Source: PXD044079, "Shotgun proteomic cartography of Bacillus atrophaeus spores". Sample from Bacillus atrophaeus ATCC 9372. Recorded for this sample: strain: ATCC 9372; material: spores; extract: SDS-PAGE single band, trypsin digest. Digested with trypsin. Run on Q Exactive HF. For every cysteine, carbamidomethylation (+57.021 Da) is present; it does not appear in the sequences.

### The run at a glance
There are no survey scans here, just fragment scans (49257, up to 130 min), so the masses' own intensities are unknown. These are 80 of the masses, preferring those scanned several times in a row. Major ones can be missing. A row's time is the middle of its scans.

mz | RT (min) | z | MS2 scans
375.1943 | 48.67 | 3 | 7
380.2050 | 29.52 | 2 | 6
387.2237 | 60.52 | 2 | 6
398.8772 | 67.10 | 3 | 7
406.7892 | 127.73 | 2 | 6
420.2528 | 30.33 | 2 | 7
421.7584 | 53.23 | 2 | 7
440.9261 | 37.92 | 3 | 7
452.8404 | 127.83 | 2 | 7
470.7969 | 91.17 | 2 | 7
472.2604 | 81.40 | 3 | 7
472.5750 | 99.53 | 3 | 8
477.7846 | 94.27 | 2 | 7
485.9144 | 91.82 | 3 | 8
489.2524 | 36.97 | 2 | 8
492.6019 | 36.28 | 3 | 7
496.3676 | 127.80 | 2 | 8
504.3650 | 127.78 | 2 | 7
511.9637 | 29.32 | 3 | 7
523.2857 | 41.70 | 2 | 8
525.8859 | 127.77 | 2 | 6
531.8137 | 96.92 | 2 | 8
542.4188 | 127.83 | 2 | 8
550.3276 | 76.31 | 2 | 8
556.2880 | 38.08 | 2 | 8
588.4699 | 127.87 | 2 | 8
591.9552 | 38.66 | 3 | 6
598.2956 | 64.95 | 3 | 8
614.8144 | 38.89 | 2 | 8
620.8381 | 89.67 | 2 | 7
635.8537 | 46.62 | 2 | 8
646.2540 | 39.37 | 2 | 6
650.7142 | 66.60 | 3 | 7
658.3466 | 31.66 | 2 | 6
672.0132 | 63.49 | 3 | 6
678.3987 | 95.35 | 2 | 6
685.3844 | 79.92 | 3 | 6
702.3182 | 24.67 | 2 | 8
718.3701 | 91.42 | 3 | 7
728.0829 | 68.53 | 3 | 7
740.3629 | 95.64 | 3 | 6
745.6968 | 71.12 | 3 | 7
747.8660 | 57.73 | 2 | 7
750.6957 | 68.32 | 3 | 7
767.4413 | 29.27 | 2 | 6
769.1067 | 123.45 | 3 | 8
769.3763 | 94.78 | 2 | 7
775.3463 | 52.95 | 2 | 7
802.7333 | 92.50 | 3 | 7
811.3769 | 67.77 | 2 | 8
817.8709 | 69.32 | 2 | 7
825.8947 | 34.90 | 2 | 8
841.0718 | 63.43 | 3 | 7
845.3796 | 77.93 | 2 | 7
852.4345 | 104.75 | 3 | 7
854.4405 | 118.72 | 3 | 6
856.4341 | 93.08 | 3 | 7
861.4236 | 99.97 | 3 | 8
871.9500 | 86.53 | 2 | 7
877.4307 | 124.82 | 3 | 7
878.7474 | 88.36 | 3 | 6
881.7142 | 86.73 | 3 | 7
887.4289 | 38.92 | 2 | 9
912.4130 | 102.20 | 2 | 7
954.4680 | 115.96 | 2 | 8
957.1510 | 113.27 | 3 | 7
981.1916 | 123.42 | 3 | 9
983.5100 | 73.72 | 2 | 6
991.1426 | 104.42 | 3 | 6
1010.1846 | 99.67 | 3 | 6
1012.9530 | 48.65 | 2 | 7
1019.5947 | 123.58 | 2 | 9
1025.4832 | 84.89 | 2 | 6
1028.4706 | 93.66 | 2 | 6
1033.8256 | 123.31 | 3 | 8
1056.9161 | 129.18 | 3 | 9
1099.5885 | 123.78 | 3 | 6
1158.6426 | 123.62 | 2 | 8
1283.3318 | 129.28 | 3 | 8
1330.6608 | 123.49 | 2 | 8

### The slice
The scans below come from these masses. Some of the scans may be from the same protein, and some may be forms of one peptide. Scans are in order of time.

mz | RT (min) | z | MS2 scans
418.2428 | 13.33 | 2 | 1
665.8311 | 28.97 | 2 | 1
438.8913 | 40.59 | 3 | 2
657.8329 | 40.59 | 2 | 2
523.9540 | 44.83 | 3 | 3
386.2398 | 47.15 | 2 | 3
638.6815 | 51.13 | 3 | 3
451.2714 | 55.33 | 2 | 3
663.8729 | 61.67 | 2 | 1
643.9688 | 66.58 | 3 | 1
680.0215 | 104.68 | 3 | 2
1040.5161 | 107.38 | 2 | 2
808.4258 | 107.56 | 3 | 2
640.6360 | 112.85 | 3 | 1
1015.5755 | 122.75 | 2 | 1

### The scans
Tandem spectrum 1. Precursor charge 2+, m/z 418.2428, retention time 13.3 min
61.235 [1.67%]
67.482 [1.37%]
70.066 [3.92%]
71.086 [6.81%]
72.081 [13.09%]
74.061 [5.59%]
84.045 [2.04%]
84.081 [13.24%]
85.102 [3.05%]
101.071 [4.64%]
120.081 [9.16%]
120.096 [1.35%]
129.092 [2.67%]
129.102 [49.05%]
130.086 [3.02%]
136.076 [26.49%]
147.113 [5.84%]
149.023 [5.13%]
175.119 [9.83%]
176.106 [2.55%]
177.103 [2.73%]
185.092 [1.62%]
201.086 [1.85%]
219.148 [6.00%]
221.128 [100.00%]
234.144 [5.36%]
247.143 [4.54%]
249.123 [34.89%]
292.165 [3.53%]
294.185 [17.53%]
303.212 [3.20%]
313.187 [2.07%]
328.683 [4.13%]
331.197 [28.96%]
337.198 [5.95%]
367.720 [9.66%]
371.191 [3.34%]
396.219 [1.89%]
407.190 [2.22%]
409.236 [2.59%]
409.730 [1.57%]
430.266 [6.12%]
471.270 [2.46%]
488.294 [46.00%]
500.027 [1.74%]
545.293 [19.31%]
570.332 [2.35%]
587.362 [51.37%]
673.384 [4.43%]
Interpreted peaks: 221.128 a2; 587.362 y5; 488.294 y4; 249.123 b2; 294.185 y5 2+; 84.081 imm. K-NH3; 72.081 imm. V; 175.119 y1; 367.720 y6 2+; 120.081 imm. F; 219.148 internal FV-CO; 74.061 a1; 101.071 imm. Q; 247.143 internal FV; 303.212 y2; 409.236 precursor-H2O 2+; 471.270 y4-NH3; 570.332 y5-NH3; 84.045 imm. Q-NH3; 409.730 precursor-NH3 2+
Assignment: TFVGQKR (confidence 99%)
Likely also present: YKDVPSK [z=2] - 147.113 y1; 234.144 y2; 292.165 b2; 331.197 y3; 407.190 b3; 430.266 y4; 545.293 y5; 673.384 y6

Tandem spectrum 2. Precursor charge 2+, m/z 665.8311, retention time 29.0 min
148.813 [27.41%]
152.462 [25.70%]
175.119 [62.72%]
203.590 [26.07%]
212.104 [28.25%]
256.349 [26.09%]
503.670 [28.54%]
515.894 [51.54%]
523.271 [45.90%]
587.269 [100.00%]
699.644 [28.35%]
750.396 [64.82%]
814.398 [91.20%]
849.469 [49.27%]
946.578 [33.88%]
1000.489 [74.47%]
Interpreted peaks: 587.269 y5; 814.398 y7; 1000.489 y9; 750.396 y7-CH4SO; 175.119 y1; 849.469 y8-CH4SO; 523.271 y5-CH4SO; 212.104 b3-H2O
Assignment: AGTTSVNIGM[Oxidation]AHR (confidence 90%)

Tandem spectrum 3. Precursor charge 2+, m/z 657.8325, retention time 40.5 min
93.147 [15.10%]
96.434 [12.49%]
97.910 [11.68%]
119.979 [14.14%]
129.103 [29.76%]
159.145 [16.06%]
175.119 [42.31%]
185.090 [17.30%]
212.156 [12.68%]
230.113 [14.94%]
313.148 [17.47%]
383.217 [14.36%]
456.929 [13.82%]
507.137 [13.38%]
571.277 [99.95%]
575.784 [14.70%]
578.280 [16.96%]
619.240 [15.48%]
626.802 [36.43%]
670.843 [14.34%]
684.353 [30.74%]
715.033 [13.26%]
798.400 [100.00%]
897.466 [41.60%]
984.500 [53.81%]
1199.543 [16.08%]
Compared with scan 2, the neutral mass is about 16.00 Da lighter. Shared peaks include that scan's y1. Shifted by that mass: that scan's y5 to 571.277, y7 to 798.400, y9 to 984.500.
Interpreted peaks: 798.400 y7; 571.277 y5; 984.500 y9; 175.119 y1; 897.466 y8; 684.353 y6; 313.148 b4-H2O; 230.113 b3; 383.217 y3
Assignment: AGTTSVNIGMAHR (confidence 99%)

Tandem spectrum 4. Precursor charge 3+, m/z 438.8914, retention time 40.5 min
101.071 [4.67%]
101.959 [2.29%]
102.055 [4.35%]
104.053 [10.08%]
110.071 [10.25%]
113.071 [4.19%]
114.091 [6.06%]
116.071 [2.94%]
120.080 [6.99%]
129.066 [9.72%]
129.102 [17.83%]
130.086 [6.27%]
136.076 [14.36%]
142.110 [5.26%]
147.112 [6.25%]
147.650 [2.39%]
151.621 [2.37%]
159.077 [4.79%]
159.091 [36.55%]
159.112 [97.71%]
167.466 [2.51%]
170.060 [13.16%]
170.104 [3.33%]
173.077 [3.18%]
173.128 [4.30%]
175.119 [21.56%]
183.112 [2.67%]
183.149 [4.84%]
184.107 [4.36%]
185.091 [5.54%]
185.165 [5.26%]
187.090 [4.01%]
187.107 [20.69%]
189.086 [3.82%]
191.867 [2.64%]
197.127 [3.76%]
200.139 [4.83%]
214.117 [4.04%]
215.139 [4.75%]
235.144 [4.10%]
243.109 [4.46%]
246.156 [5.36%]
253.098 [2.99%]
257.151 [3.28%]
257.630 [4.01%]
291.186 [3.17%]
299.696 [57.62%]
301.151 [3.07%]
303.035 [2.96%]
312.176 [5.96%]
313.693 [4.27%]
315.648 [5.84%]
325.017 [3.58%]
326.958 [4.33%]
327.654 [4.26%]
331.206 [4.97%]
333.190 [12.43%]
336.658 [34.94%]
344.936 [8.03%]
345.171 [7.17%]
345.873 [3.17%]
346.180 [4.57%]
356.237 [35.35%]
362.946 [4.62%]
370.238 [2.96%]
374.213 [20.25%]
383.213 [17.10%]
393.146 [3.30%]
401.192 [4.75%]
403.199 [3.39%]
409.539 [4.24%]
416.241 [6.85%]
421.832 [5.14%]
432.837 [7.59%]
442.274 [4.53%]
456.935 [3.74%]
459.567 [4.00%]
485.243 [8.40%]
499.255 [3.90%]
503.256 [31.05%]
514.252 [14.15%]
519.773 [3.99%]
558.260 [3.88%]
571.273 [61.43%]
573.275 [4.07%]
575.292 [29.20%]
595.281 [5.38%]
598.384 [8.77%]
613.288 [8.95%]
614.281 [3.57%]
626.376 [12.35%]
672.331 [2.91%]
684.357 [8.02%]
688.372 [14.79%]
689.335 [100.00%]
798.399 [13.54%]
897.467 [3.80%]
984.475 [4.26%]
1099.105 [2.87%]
The same neutral mass as scan 3, at another charge and at about the same time. Shared peaks include that scan's y1, y3, y5, y6, y7 and y8.
Interpreted peaks: 571.273 y5; 175.119 y1; 383.213 y3; 514.252 y4; 798.399 y7; 110.071 imm. H; 104.053 imm. M; 129.066 b2; 613.288 b7-H2O; 684.357 y6; 312.176 y2; 101.071 a2; 257.630 y4 2+; 897.467 y8; 614.281 b7-NH3
Assignment: AGTTSVNIGMAHR (confidence 99%)
Likely also present: MRKPIIAGNWK [z=3] - 147.112 y1; 333.190 y2; 416.241 b3; 575.292 y5; 626.376 b5; 688.372 y6

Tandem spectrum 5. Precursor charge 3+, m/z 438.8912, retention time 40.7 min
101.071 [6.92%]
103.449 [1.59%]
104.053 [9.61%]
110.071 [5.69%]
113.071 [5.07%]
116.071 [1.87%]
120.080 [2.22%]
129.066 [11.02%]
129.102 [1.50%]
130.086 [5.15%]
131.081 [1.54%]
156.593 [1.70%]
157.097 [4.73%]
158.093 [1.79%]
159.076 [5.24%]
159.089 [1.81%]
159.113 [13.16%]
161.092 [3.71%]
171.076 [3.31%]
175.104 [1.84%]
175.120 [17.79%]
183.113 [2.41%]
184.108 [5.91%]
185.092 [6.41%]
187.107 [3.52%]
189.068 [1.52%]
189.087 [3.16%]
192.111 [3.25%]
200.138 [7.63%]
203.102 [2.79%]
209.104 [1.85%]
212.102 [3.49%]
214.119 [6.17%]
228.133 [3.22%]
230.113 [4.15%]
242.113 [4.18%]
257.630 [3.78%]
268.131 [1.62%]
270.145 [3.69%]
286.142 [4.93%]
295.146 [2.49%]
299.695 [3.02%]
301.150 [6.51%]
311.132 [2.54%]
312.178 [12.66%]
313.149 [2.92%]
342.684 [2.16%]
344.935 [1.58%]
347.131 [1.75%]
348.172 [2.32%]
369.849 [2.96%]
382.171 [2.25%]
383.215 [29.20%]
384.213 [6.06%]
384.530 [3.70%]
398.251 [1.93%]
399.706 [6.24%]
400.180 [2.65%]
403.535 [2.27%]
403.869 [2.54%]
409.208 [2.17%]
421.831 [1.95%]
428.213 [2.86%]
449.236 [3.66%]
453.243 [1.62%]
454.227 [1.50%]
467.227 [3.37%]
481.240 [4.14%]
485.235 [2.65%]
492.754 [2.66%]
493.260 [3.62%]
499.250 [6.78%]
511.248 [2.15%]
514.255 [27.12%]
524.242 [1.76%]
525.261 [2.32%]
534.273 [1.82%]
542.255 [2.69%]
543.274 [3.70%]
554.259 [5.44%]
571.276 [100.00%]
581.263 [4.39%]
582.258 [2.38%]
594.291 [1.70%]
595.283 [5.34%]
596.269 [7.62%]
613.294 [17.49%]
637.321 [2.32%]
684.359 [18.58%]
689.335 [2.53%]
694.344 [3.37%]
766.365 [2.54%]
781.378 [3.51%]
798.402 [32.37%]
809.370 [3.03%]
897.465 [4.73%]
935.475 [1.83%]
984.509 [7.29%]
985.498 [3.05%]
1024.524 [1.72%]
The same precursor as scan 4 and at about the same time. Shared peaks include scan 4's y2, y3, y4, y4 2+, y5, y6, y7 and y8.
Interpreted peaks: 571.276 y5; 798.402 y7; 383.215 y3; 514.255 y4; 684.359 y6; 175.120 y1; 613.294 b7-H2O; 159.113 internal SV-CO; 312.178 y2; 129.066 b2; 104.053 imm. M; 200.138 internal NI-CO; 984.509 y9; 101.071 a2; 499.250 b6-H2O; 301.150 internal SVN; 185.092 internal TT-H2O; 399.706 y7 2+; 214.119 internal VN; 110.071 imm. H; 159.076 internal GT; 286.142 y5 2+; 897.465 y8; 230.113 b3; 257.630 y4 2+; 161.092 internal TS-CO; 543.274 y10 2+; 449.236 y8 2+; 187.107 internal SV; 781.378 y7-NH3; 212.102 b3-H2O; 171.076 internal TS-H2O; 192.111 y3 2+; 228.133 internal NI; 189.087 internal TS; 313.149 b4-H2O; 203.102 internal TT; 492.754 y9 2+; 400.180 b5-H2O; 295.146 y2-NH3; 342.684 y6 2+; 209.104 internal AH; 534.273 y10-H2O 2+; 158.093 y1-NH3; 156.593 y2 2+; 131.081 internal GT-CO; 189.068 internal GM
Assignment: AGTTSVNIGMAHR (confidence 99%)

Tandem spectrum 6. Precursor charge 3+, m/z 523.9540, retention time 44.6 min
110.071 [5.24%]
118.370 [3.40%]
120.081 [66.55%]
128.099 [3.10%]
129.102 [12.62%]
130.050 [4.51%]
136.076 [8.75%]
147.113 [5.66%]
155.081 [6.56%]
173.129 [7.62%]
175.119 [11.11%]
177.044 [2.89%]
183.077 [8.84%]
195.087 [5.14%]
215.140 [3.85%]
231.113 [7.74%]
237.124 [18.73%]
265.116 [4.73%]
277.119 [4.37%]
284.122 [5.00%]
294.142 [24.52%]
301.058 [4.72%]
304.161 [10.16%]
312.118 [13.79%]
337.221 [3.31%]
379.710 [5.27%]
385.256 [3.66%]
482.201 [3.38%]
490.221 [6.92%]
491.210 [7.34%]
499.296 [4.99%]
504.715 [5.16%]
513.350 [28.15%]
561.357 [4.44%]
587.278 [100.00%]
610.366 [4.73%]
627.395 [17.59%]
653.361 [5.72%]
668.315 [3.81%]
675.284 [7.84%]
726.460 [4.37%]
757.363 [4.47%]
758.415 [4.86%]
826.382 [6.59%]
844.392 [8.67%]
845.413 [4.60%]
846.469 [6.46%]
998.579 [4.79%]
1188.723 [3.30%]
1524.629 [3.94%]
Interpreted peaks: 513.350 y4; 294.142 a3; 237.124 a2; 627.395 y5; 129.102 y1-H2O; 136.076 imm. Y; 844.392 b8; 826.382 b8-H2O; 653.361 y12 2+; 147.113 y1; 110.071 imm. H; 998.579 y9; 265.116 b2; 610.366 y5-NH3; 757.363 b7; 726.460 y6; 668.315 b6-H2O
Assignment: TYGHLNASVNPLRK (confidence 99%)

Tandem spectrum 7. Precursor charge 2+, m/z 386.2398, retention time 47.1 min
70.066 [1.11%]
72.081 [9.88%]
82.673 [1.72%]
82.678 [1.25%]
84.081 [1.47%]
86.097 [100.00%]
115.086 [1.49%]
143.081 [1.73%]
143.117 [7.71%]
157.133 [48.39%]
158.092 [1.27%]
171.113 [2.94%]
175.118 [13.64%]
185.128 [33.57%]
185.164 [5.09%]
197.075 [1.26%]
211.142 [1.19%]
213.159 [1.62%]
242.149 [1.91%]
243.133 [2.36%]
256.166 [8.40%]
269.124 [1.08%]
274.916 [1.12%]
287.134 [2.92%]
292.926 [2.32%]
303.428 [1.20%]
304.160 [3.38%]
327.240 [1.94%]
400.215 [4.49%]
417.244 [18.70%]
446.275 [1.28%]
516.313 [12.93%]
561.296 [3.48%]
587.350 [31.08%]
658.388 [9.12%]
Interpreted peaks: 86.097 imm. L/I; 157.133 a2; 185.128 b2; 587.350 y5; 417.244 y3; 175.118 y1; 516.313 y4; 72.081 imm. V; 658.388 y6; 256.166 b3; 143.117 internal AV-CO; 185.164 internal VL-CO; 400.215 y3-NH3; 304.160 y2; 171.113 internal AV; 287.134 y2-NH3; 243.133 internal LE; 242.149 internal AAV; 143.081 internal AA; 213.159 internal VL; 115.086 internal AA-CO; 158.092 y1-NH3
Assignment: LAAVLER (confidence 99%)

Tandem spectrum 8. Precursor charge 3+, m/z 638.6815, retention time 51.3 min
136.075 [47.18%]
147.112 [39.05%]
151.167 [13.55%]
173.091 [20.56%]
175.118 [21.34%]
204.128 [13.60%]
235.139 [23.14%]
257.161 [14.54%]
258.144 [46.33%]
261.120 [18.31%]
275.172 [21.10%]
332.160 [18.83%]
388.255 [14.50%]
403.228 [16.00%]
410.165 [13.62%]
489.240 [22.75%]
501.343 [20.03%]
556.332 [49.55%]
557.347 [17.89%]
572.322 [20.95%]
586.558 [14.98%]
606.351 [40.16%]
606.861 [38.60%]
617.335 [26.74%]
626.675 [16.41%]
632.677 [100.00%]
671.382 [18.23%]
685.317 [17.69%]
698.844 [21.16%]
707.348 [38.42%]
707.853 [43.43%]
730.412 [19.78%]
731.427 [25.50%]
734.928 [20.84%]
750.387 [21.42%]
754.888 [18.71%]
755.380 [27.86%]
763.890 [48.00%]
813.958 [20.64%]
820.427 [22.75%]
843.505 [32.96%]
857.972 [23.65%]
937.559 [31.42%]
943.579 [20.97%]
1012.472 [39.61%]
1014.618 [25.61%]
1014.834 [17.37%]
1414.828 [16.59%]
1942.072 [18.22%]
Interpreted peaks: 632.677 precursor-H2O 3+; 763.890 b15 2+; 258.144 y2-NH3; 707.853 b14 2+ isotope; 606.351 y11 2+; 147.112 y1; 707.348 b14 2+; 755.380 b15-NH3 2+; 820.427 b16 2+; 698.844 b14-NH3 2+; 275.172 y2; 734.928 y13 2+; 813.958 y15 2+; 173.091 a2; 501.343 y4; 754.888 b15-H2O 2+; 685.317 b7-H2O; 257.161 y2-H2O; 388.255 y3
Assignment: EASGTKEPGRITADLIQK (confidence 90%)
Likely also present: YPAVILKGEGAR [z=2] - 175.118 y1; 261.120 b2; 332.160 b3; 489.240 y5; 617.335 y6; 730.412 y7; 843.505 y8

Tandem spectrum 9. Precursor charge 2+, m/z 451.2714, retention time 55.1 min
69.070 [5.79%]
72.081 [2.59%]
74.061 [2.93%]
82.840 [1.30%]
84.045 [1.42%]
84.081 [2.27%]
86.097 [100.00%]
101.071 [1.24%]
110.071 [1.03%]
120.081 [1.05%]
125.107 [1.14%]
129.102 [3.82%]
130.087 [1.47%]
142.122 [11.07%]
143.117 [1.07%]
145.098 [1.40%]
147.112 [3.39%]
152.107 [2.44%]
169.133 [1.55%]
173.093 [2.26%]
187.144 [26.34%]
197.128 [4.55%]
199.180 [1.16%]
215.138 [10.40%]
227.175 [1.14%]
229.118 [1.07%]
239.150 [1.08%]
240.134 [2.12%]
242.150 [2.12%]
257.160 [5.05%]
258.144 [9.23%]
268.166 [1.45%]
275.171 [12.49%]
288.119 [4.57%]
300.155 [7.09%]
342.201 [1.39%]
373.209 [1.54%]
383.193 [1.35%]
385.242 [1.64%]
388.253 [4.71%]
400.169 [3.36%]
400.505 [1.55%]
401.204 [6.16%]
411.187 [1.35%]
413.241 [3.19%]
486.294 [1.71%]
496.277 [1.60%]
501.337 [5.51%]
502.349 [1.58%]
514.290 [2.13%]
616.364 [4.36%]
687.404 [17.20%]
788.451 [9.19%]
Compared with scan 8, this peptide measures about 1012.49 Da lighter. Shared peaks include scan 8's y1, y2, y3 and y4.
Interpreted peaks: 86.097 imm. L/I; 187.144 a2; 687.404 y6; 275.171 y2; 215.138 b2; 258.144 y2-NH3; 788.451 y7; 300.155 internal ADL; 401.204 b4; 501.337 y4; 257.160 y2-H2O; 388.253 y3; 288.119 internal TAD; 197.128 b2-H2O; 616.364 y5; 129.102 y1-H2O; 147.112 y1; 413.241 internal ADLI; 74.061 imm. T; 84.081 imm. K-NH3; 173.093 internal TA; 514.290 b5; 242.150 internal IQ; 486.294 a5; 496.277 b5-H2O; 373.209 a4; 130.087 y1-NH3; 268.166 b3-H2O; 84.045 imm. Q-NH3; 145.098 internal TA-CO; 342.201 internal DLI; 383.193 b4-H2O; 101.071 imm. Q; 199.180 internal LI-CO; 227.175 internal LI; 229.118 internal DL
Assignment: ITADLIQK (confidence 99%)

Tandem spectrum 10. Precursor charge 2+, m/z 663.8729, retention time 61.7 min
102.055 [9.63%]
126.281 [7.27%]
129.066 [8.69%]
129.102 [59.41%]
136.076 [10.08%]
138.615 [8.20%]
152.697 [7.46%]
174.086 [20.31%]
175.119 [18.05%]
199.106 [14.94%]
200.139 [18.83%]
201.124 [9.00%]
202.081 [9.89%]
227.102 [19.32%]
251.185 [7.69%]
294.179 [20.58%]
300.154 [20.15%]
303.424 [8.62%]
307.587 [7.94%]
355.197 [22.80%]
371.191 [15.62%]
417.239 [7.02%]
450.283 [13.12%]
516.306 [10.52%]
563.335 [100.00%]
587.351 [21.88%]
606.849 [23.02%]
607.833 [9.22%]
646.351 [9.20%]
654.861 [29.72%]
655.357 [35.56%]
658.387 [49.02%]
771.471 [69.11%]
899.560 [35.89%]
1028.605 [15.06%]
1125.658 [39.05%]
Compared with scan 7, this peptide measures about 555.27 Da heavier. The peaks in common include scan 7's y1, y3, y4, y5 and y6.
Interpreted peaks: 563.335 y10 2+; 771.471 y7; 658.387 y6; 1125.658 y10; 899.560 y8; 655.357 precursor-NH3 2+; 654.861 precursor-H2O 2+; 606.849 y11 2+; 355.197 internal PEK; 587.351 y5; 174.086 a2; 227.102 internal PE; 175.119 y1; 1028.605 y9; 199.106 internal PE-CO; 450.283 y8 2+; 516.306 y4; 202.081 b2; 102.055 imm. E; 417.239 y3
Assignment: NSPEKLAAVLER (confidence 99%)

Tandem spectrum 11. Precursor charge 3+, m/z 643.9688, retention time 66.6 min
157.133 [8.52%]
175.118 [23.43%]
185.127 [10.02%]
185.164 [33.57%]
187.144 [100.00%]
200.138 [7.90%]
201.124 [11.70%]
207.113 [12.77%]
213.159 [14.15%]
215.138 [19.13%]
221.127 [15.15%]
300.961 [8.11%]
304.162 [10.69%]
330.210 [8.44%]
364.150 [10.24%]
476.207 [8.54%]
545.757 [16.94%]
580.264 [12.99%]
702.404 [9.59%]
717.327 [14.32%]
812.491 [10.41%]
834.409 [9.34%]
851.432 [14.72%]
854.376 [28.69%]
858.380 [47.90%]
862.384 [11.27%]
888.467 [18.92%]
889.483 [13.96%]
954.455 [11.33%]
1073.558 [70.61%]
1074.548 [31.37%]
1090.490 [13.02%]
Interpreted peaks: 187.144 a2; 858.380 y13 2+; 854.376 y6; 175.118 y1; 215.138 b2; 545.757 y8 2+; 717.327 y5; 1090.490 y8; 580.264 y4; 201.124 internal IS; 304.162 y2; 364.150 internal SFE
Assignment: TISFEFDHVHHFEER (confidence 99%)

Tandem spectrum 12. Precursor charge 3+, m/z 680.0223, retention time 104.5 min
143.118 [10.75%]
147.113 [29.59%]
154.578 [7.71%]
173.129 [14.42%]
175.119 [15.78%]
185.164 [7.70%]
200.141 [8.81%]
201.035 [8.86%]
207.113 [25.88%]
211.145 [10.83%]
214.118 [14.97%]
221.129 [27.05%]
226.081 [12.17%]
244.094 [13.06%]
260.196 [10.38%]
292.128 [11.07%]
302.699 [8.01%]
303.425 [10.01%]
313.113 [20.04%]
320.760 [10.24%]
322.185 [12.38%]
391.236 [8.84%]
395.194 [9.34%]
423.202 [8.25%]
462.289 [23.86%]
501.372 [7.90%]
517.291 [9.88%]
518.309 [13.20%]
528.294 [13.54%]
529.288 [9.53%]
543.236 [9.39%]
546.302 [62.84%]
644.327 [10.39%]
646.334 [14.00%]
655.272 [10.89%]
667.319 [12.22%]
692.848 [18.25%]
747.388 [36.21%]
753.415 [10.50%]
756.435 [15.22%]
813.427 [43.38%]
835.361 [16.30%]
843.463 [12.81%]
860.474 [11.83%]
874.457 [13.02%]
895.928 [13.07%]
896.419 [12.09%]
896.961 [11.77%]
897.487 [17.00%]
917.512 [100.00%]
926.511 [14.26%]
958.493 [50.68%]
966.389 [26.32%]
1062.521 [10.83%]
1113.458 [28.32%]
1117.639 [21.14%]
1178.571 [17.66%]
Interpreted peaks: 546.302 b4; 958.493 b8; 747.388 y6; 147.113 y1; 1178.571 b10; 756.435 b6; 646.334 y5; 528.294 b4-H2O; 518.309 a4; 843.463 b7; 322.185 b5 2+; 860.474 y7; 1062.521 y9-H2O; 260.196 y2; 517.291 y4
Assignment: RELFPLSDYGLTEQEIK (confidence 99%)

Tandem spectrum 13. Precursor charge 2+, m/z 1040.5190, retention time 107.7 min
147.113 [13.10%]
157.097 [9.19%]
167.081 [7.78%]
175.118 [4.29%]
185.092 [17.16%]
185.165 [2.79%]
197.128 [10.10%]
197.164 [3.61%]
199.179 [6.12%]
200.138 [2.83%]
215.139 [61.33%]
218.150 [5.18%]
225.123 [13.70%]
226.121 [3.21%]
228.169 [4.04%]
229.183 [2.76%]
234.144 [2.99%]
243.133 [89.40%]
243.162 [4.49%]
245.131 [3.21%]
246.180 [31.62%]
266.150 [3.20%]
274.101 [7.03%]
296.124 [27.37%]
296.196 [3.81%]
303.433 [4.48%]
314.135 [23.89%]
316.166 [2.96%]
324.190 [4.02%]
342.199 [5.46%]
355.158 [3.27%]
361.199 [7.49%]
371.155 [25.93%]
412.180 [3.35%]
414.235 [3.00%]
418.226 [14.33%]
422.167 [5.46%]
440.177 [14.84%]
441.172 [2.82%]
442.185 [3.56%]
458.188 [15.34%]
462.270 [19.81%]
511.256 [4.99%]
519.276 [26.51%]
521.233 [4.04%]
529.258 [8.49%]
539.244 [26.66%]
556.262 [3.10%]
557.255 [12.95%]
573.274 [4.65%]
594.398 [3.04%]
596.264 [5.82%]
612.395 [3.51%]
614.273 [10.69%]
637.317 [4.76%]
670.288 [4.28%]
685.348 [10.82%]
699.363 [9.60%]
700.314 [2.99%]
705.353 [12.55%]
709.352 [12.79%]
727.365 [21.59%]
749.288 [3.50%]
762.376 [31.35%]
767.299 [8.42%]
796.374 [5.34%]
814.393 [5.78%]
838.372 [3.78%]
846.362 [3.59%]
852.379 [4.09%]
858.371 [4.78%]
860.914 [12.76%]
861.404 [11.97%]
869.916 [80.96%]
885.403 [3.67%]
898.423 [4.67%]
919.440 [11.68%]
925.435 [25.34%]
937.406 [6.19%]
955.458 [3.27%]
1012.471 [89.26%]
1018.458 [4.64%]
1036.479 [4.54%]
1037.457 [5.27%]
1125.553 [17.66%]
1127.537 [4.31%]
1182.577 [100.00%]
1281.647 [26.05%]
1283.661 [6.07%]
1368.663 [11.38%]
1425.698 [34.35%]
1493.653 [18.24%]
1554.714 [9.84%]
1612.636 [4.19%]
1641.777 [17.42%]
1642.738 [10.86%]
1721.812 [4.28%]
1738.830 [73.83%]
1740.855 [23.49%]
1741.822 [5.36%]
Interpreted peaks: 1182.577 y11; 243.133 b2; 1012.471 y9; 869.916 y17 2+; 1738.830 y17; 215.139 a2; 1425.698 y14; 246.180 y2; 762.376 y7; 296.124 internal PSE-H2O; 519.276 y5; 1281.647 y12; 371.155 internal PSEG; 925.435 y8; 314.135 internal PSE; 1125.553 y10; 1641.777 y16; 185.092 internal PS; 458.188 internal PSEGS; 418.226 y4; 225.123 b2-H2O; 147.113 y1; 557.255 internal PSEGSV; 860.914 y17-H2O 2+; 705.353 y6; 861.404 y17-NH3 2+; 919.440 y18 2+; 1368.663 y13; 197.128 internal VP; 157.097 internal VG; 167.081 internal PS-H2O; 274.101 internal SEG; 342.199 b3; 637.317 b6-H2O; 1721.812 y17-NH3; 228.169 y2-H2O; 324.190 b3-H2O; 955.458 b10
Assignment: ELVPSEGSVGISYGWTGDVK (confidence 99%)

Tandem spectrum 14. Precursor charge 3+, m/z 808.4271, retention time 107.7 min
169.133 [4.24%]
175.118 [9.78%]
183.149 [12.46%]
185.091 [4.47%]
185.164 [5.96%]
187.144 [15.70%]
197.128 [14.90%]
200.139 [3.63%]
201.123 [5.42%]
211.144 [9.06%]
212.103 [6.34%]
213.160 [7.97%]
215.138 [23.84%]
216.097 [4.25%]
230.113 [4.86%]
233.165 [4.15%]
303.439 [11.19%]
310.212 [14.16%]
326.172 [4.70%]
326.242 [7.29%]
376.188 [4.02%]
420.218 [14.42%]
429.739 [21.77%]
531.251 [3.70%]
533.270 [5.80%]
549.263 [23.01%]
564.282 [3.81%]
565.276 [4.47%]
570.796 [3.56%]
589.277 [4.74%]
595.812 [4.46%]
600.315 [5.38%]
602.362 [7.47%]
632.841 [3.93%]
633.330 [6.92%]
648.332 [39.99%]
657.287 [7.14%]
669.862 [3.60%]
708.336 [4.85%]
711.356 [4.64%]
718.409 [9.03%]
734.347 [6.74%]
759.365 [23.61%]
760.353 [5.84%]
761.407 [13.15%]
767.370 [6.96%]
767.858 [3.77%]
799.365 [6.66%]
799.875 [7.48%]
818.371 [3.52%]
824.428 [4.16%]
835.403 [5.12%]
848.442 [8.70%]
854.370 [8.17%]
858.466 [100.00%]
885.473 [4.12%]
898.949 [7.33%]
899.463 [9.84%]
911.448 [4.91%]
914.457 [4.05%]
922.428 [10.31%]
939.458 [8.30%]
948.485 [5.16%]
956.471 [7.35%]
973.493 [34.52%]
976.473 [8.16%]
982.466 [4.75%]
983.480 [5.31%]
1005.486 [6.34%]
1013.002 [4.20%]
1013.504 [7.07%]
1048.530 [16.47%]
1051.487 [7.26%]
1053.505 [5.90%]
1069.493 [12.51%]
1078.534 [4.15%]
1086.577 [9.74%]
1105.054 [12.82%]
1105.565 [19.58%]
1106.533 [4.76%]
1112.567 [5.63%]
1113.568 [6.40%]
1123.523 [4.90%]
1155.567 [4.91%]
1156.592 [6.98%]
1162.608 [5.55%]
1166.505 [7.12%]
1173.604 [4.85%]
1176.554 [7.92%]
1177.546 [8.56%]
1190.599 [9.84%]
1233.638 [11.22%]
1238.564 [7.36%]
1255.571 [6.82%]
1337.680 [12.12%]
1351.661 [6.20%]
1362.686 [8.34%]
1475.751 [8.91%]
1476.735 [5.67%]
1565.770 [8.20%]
Interpreted peaks: 858.466 y8; 648.332 y6; 973.493 y9; 215.138 b2; 549.263 y5; 429.739 y8 2+; 1105.565 y20 2+ isotope; 1048.530 y19 2+; 187.144 a2; 197.128 b2-H2O; 420.218 y4; 310.212 b3-H2O; 761.407 y7; 1105.054 y20 2+; 183.149 internal PI-CO; 1337.680 b12; 1233.638 y11; 1190.599 b11; 175.118 y1; 1086.577 y10; 211.144 internal PI; 1475.751 y13; 1362.686 y12; 1565.770 b14; 213.160 internal IV; 956.471 y9-NH3; 898.949 y16 2+; 1013.504 y18 2+ isotope; 212.103 internal NP; 185.164 internal IV-CO; 948.485 b9; 1155.567 y21 2+; 1173.604 b11-NH3; 326.172 internal IDP; 185.091 internal PS; 595.812 b11 2+; 1013.002 y18 2+; 376.188 internal FID; 531.251 y5-H2O
Assignment: ITLANNPSHLEFIDPIVEGSTR (confidence 99%)
Likely also present: LKYELAPPEAFDEYPEWEAK [z=3] - 533.270 y4; 718.409 b6; 759.365 y6; 922.428 y7

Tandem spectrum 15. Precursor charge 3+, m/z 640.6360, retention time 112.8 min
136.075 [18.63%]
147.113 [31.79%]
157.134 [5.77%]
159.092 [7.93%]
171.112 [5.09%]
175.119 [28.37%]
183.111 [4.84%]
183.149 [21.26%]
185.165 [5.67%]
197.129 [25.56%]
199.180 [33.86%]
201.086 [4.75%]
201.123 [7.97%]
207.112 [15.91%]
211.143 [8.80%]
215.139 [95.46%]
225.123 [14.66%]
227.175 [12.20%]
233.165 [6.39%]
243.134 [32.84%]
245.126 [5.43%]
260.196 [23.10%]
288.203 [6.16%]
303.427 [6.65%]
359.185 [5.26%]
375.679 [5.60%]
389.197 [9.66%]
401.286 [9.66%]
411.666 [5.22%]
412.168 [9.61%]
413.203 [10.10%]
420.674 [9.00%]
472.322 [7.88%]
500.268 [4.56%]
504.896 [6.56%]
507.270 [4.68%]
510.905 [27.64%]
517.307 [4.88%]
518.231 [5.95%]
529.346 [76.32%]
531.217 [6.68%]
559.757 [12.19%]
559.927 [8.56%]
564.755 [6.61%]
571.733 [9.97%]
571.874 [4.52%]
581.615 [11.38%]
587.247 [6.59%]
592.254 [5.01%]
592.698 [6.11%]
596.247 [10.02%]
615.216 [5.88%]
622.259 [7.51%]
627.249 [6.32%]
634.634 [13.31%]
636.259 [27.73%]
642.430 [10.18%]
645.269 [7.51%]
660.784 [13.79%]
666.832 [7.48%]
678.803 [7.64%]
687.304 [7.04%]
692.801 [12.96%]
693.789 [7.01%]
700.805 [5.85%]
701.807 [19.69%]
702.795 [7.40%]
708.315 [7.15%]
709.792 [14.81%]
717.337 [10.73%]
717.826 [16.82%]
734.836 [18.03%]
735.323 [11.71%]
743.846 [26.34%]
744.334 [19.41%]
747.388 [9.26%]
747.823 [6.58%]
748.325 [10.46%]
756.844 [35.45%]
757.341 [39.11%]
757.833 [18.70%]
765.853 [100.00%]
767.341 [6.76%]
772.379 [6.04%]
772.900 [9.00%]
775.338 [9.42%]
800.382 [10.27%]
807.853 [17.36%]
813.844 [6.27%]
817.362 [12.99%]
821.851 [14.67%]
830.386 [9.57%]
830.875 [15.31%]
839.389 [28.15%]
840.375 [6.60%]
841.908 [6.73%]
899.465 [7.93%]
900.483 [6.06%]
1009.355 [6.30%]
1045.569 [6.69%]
Relative to scan 12, the neutral mass is about 118.16 Da lighter. Recurring here: scan 12's y1, y2 and y6.
Interpreted peaks: 765.853 y13 2+; 215.139 a2; 757.341 y13-NH3 2+; 756.844 y13-H2O 2+; 243.134 b2; 147.113 y1; 839.389 y14 2+; 510.905 y13 3+; 260.196 y2; 136.075 imm. Y; 830.875 y14-NH3 2+; 225.123 b2-H2O; 660.784 y11 2+; 634.634 precursor-H2O 3+; 830.386 y14-H2O 2+; 747.388 y6; 559.927 y14 3+; 708.315 y12-H2O 2+; 500.268 y4-NH3
Assignment: ELFPLSDYGLTEQEIK, carrying a calcium ion in place of two protons (+37.947 Da) at an undetermined site (confidence 90%)

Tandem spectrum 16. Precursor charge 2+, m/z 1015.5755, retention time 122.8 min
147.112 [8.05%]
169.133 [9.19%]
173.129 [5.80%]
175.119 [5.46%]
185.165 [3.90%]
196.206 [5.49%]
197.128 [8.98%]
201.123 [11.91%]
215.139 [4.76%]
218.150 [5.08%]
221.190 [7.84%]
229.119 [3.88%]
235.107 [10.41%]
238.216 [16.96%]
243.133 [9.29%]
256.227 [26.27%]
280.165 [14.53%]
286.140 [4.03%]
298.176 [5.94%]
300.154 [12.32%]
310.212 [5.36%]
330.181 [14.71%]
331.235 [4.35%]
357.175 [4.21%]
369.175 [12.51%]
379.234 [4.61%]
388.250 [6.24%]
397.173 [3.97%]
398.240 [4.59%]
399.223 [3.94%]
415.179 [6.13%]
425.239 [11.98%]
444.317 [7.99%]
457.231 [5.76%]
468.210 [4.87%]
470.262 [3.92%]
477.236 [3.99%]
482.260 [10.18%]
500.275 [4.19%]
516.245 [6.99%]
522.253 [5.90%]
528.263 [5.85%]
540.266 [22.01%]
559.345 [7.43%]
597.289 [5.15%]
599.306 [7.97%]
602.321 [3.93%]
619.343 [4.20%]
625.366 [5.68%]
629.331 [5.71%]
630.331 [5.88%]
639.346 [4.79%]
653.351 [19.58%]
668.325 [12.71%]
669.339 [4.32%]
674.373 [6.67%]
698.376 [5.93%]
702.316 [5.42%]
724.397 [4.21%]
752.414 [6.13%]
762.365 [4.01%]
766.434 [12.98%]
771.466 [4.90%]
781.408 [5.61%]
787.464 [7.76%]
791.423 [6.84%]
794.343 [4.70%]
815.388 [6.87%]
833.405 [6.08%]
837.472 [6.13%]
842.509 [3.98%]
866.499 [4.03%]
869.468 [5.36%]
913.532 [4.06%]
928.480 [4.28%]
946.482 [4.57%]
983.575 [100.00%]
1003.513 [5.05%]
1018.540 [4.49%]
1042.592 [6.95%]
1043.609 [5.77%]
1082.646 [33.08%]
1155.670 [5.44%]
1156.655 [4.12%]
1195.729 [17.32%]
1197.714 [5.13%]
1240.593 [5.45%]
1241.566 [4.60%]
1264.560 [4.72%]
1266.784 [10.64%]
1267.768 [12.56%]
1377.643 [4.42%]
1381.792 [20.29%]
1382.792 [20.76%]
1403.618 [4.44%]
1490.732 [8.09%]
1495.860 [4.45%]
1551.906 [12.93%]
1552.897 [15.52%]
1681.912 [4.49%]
Interpreted peaks: 983.575 y9; 1082.646 y10; 540.266 internal PVLDD; 1382.792 y13 isotope; 1381.792 y13; 653.351 internal PVLDDI; 1195.729 y11; 1552.897 y15 isotope; 330.181 b3-H2O; 1551.906 y15; 300.154 internal IEG; 425.239 internal PVLD; 201.123 y2-NH3; 235.107 b2; 147.112 y1; 444.317 y4; 787.464 y7; 559.345 y5; 516.245 b5-H2O; 815.388 b8-H2O; 674.373 y6; 415.179 internal EGLD; 833.405 b8; 630.331 b6-H2O isotope; 457.231 internal LDDI; 629.331 b6-H2O; 625.366 y12-NH3 2+; 310.212 internal LVP; 218.150 y2; 946.482 b9; 331.235 y3; 928.480 b9-H2O; 357.175 internal GLDA; 286.140 internal GLD; 762.365 b7; 477.236 b4; 399.223 internal DALV
Assignment: FSIEGLDALVPVLDDIIAK as its M+2 isotope (confidence 99%)

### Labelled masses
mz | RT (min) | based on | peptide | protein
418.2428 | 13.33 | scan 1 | TFVGQKR | sucA
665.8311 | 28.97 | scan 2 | AGTTSVNIGM[Oxidation]AHR | sucA
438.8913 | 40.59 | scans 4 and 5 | AGTTSVNIGMAHR | sucA
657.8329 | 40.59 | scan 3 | AGTTSVNIGMAHR | sucA
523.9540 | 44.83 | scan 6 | TYGHLNASVNPLRK | sucA
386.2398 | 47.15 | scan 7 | LAAVLER | sucA
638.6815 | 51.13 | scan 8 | EASGTKEPGRITADLIQK | sucA
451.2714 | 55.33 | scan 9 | ITADLIQK | sucA
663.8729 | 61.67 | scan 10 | NSPEKLAAVLER | sucA
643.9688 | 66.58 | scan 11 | TISFEFDHVHHFEER | sucA
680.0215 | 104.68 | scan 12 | RELFPLSDYGLTEQEIK | sucA
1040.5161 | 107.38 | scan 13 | ELVPSEGSVGISYGWTGDVK | sucA
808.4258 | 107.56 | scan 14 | ITLANNPSHLEFIDPIVEGSTR | sucA
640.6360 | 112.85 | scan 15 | ELFPLSDYGLTEQEIK + a calcium ion in place of two protons (+37.947 Da) (site open) | sucA
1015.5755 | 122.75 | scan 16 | FSIEGLDALVPVLDDIIAK as its M+2 isotope | sucA

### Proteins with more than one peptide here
- Scans 1, 2, 3, 4, 5, 6, 7, 8, 9, 10, 11, 12, 13, 14, 15 and 16: 13 peptides of 2-oxoglutarate dehydrogenase E1 component (sucA, A0ABM5LXN8). These scans cover residues 57-74, 87-100, 105-121, 153-167, 183-194, 208-233, 237-249, 277-296 and 315-336 of its 944 residues.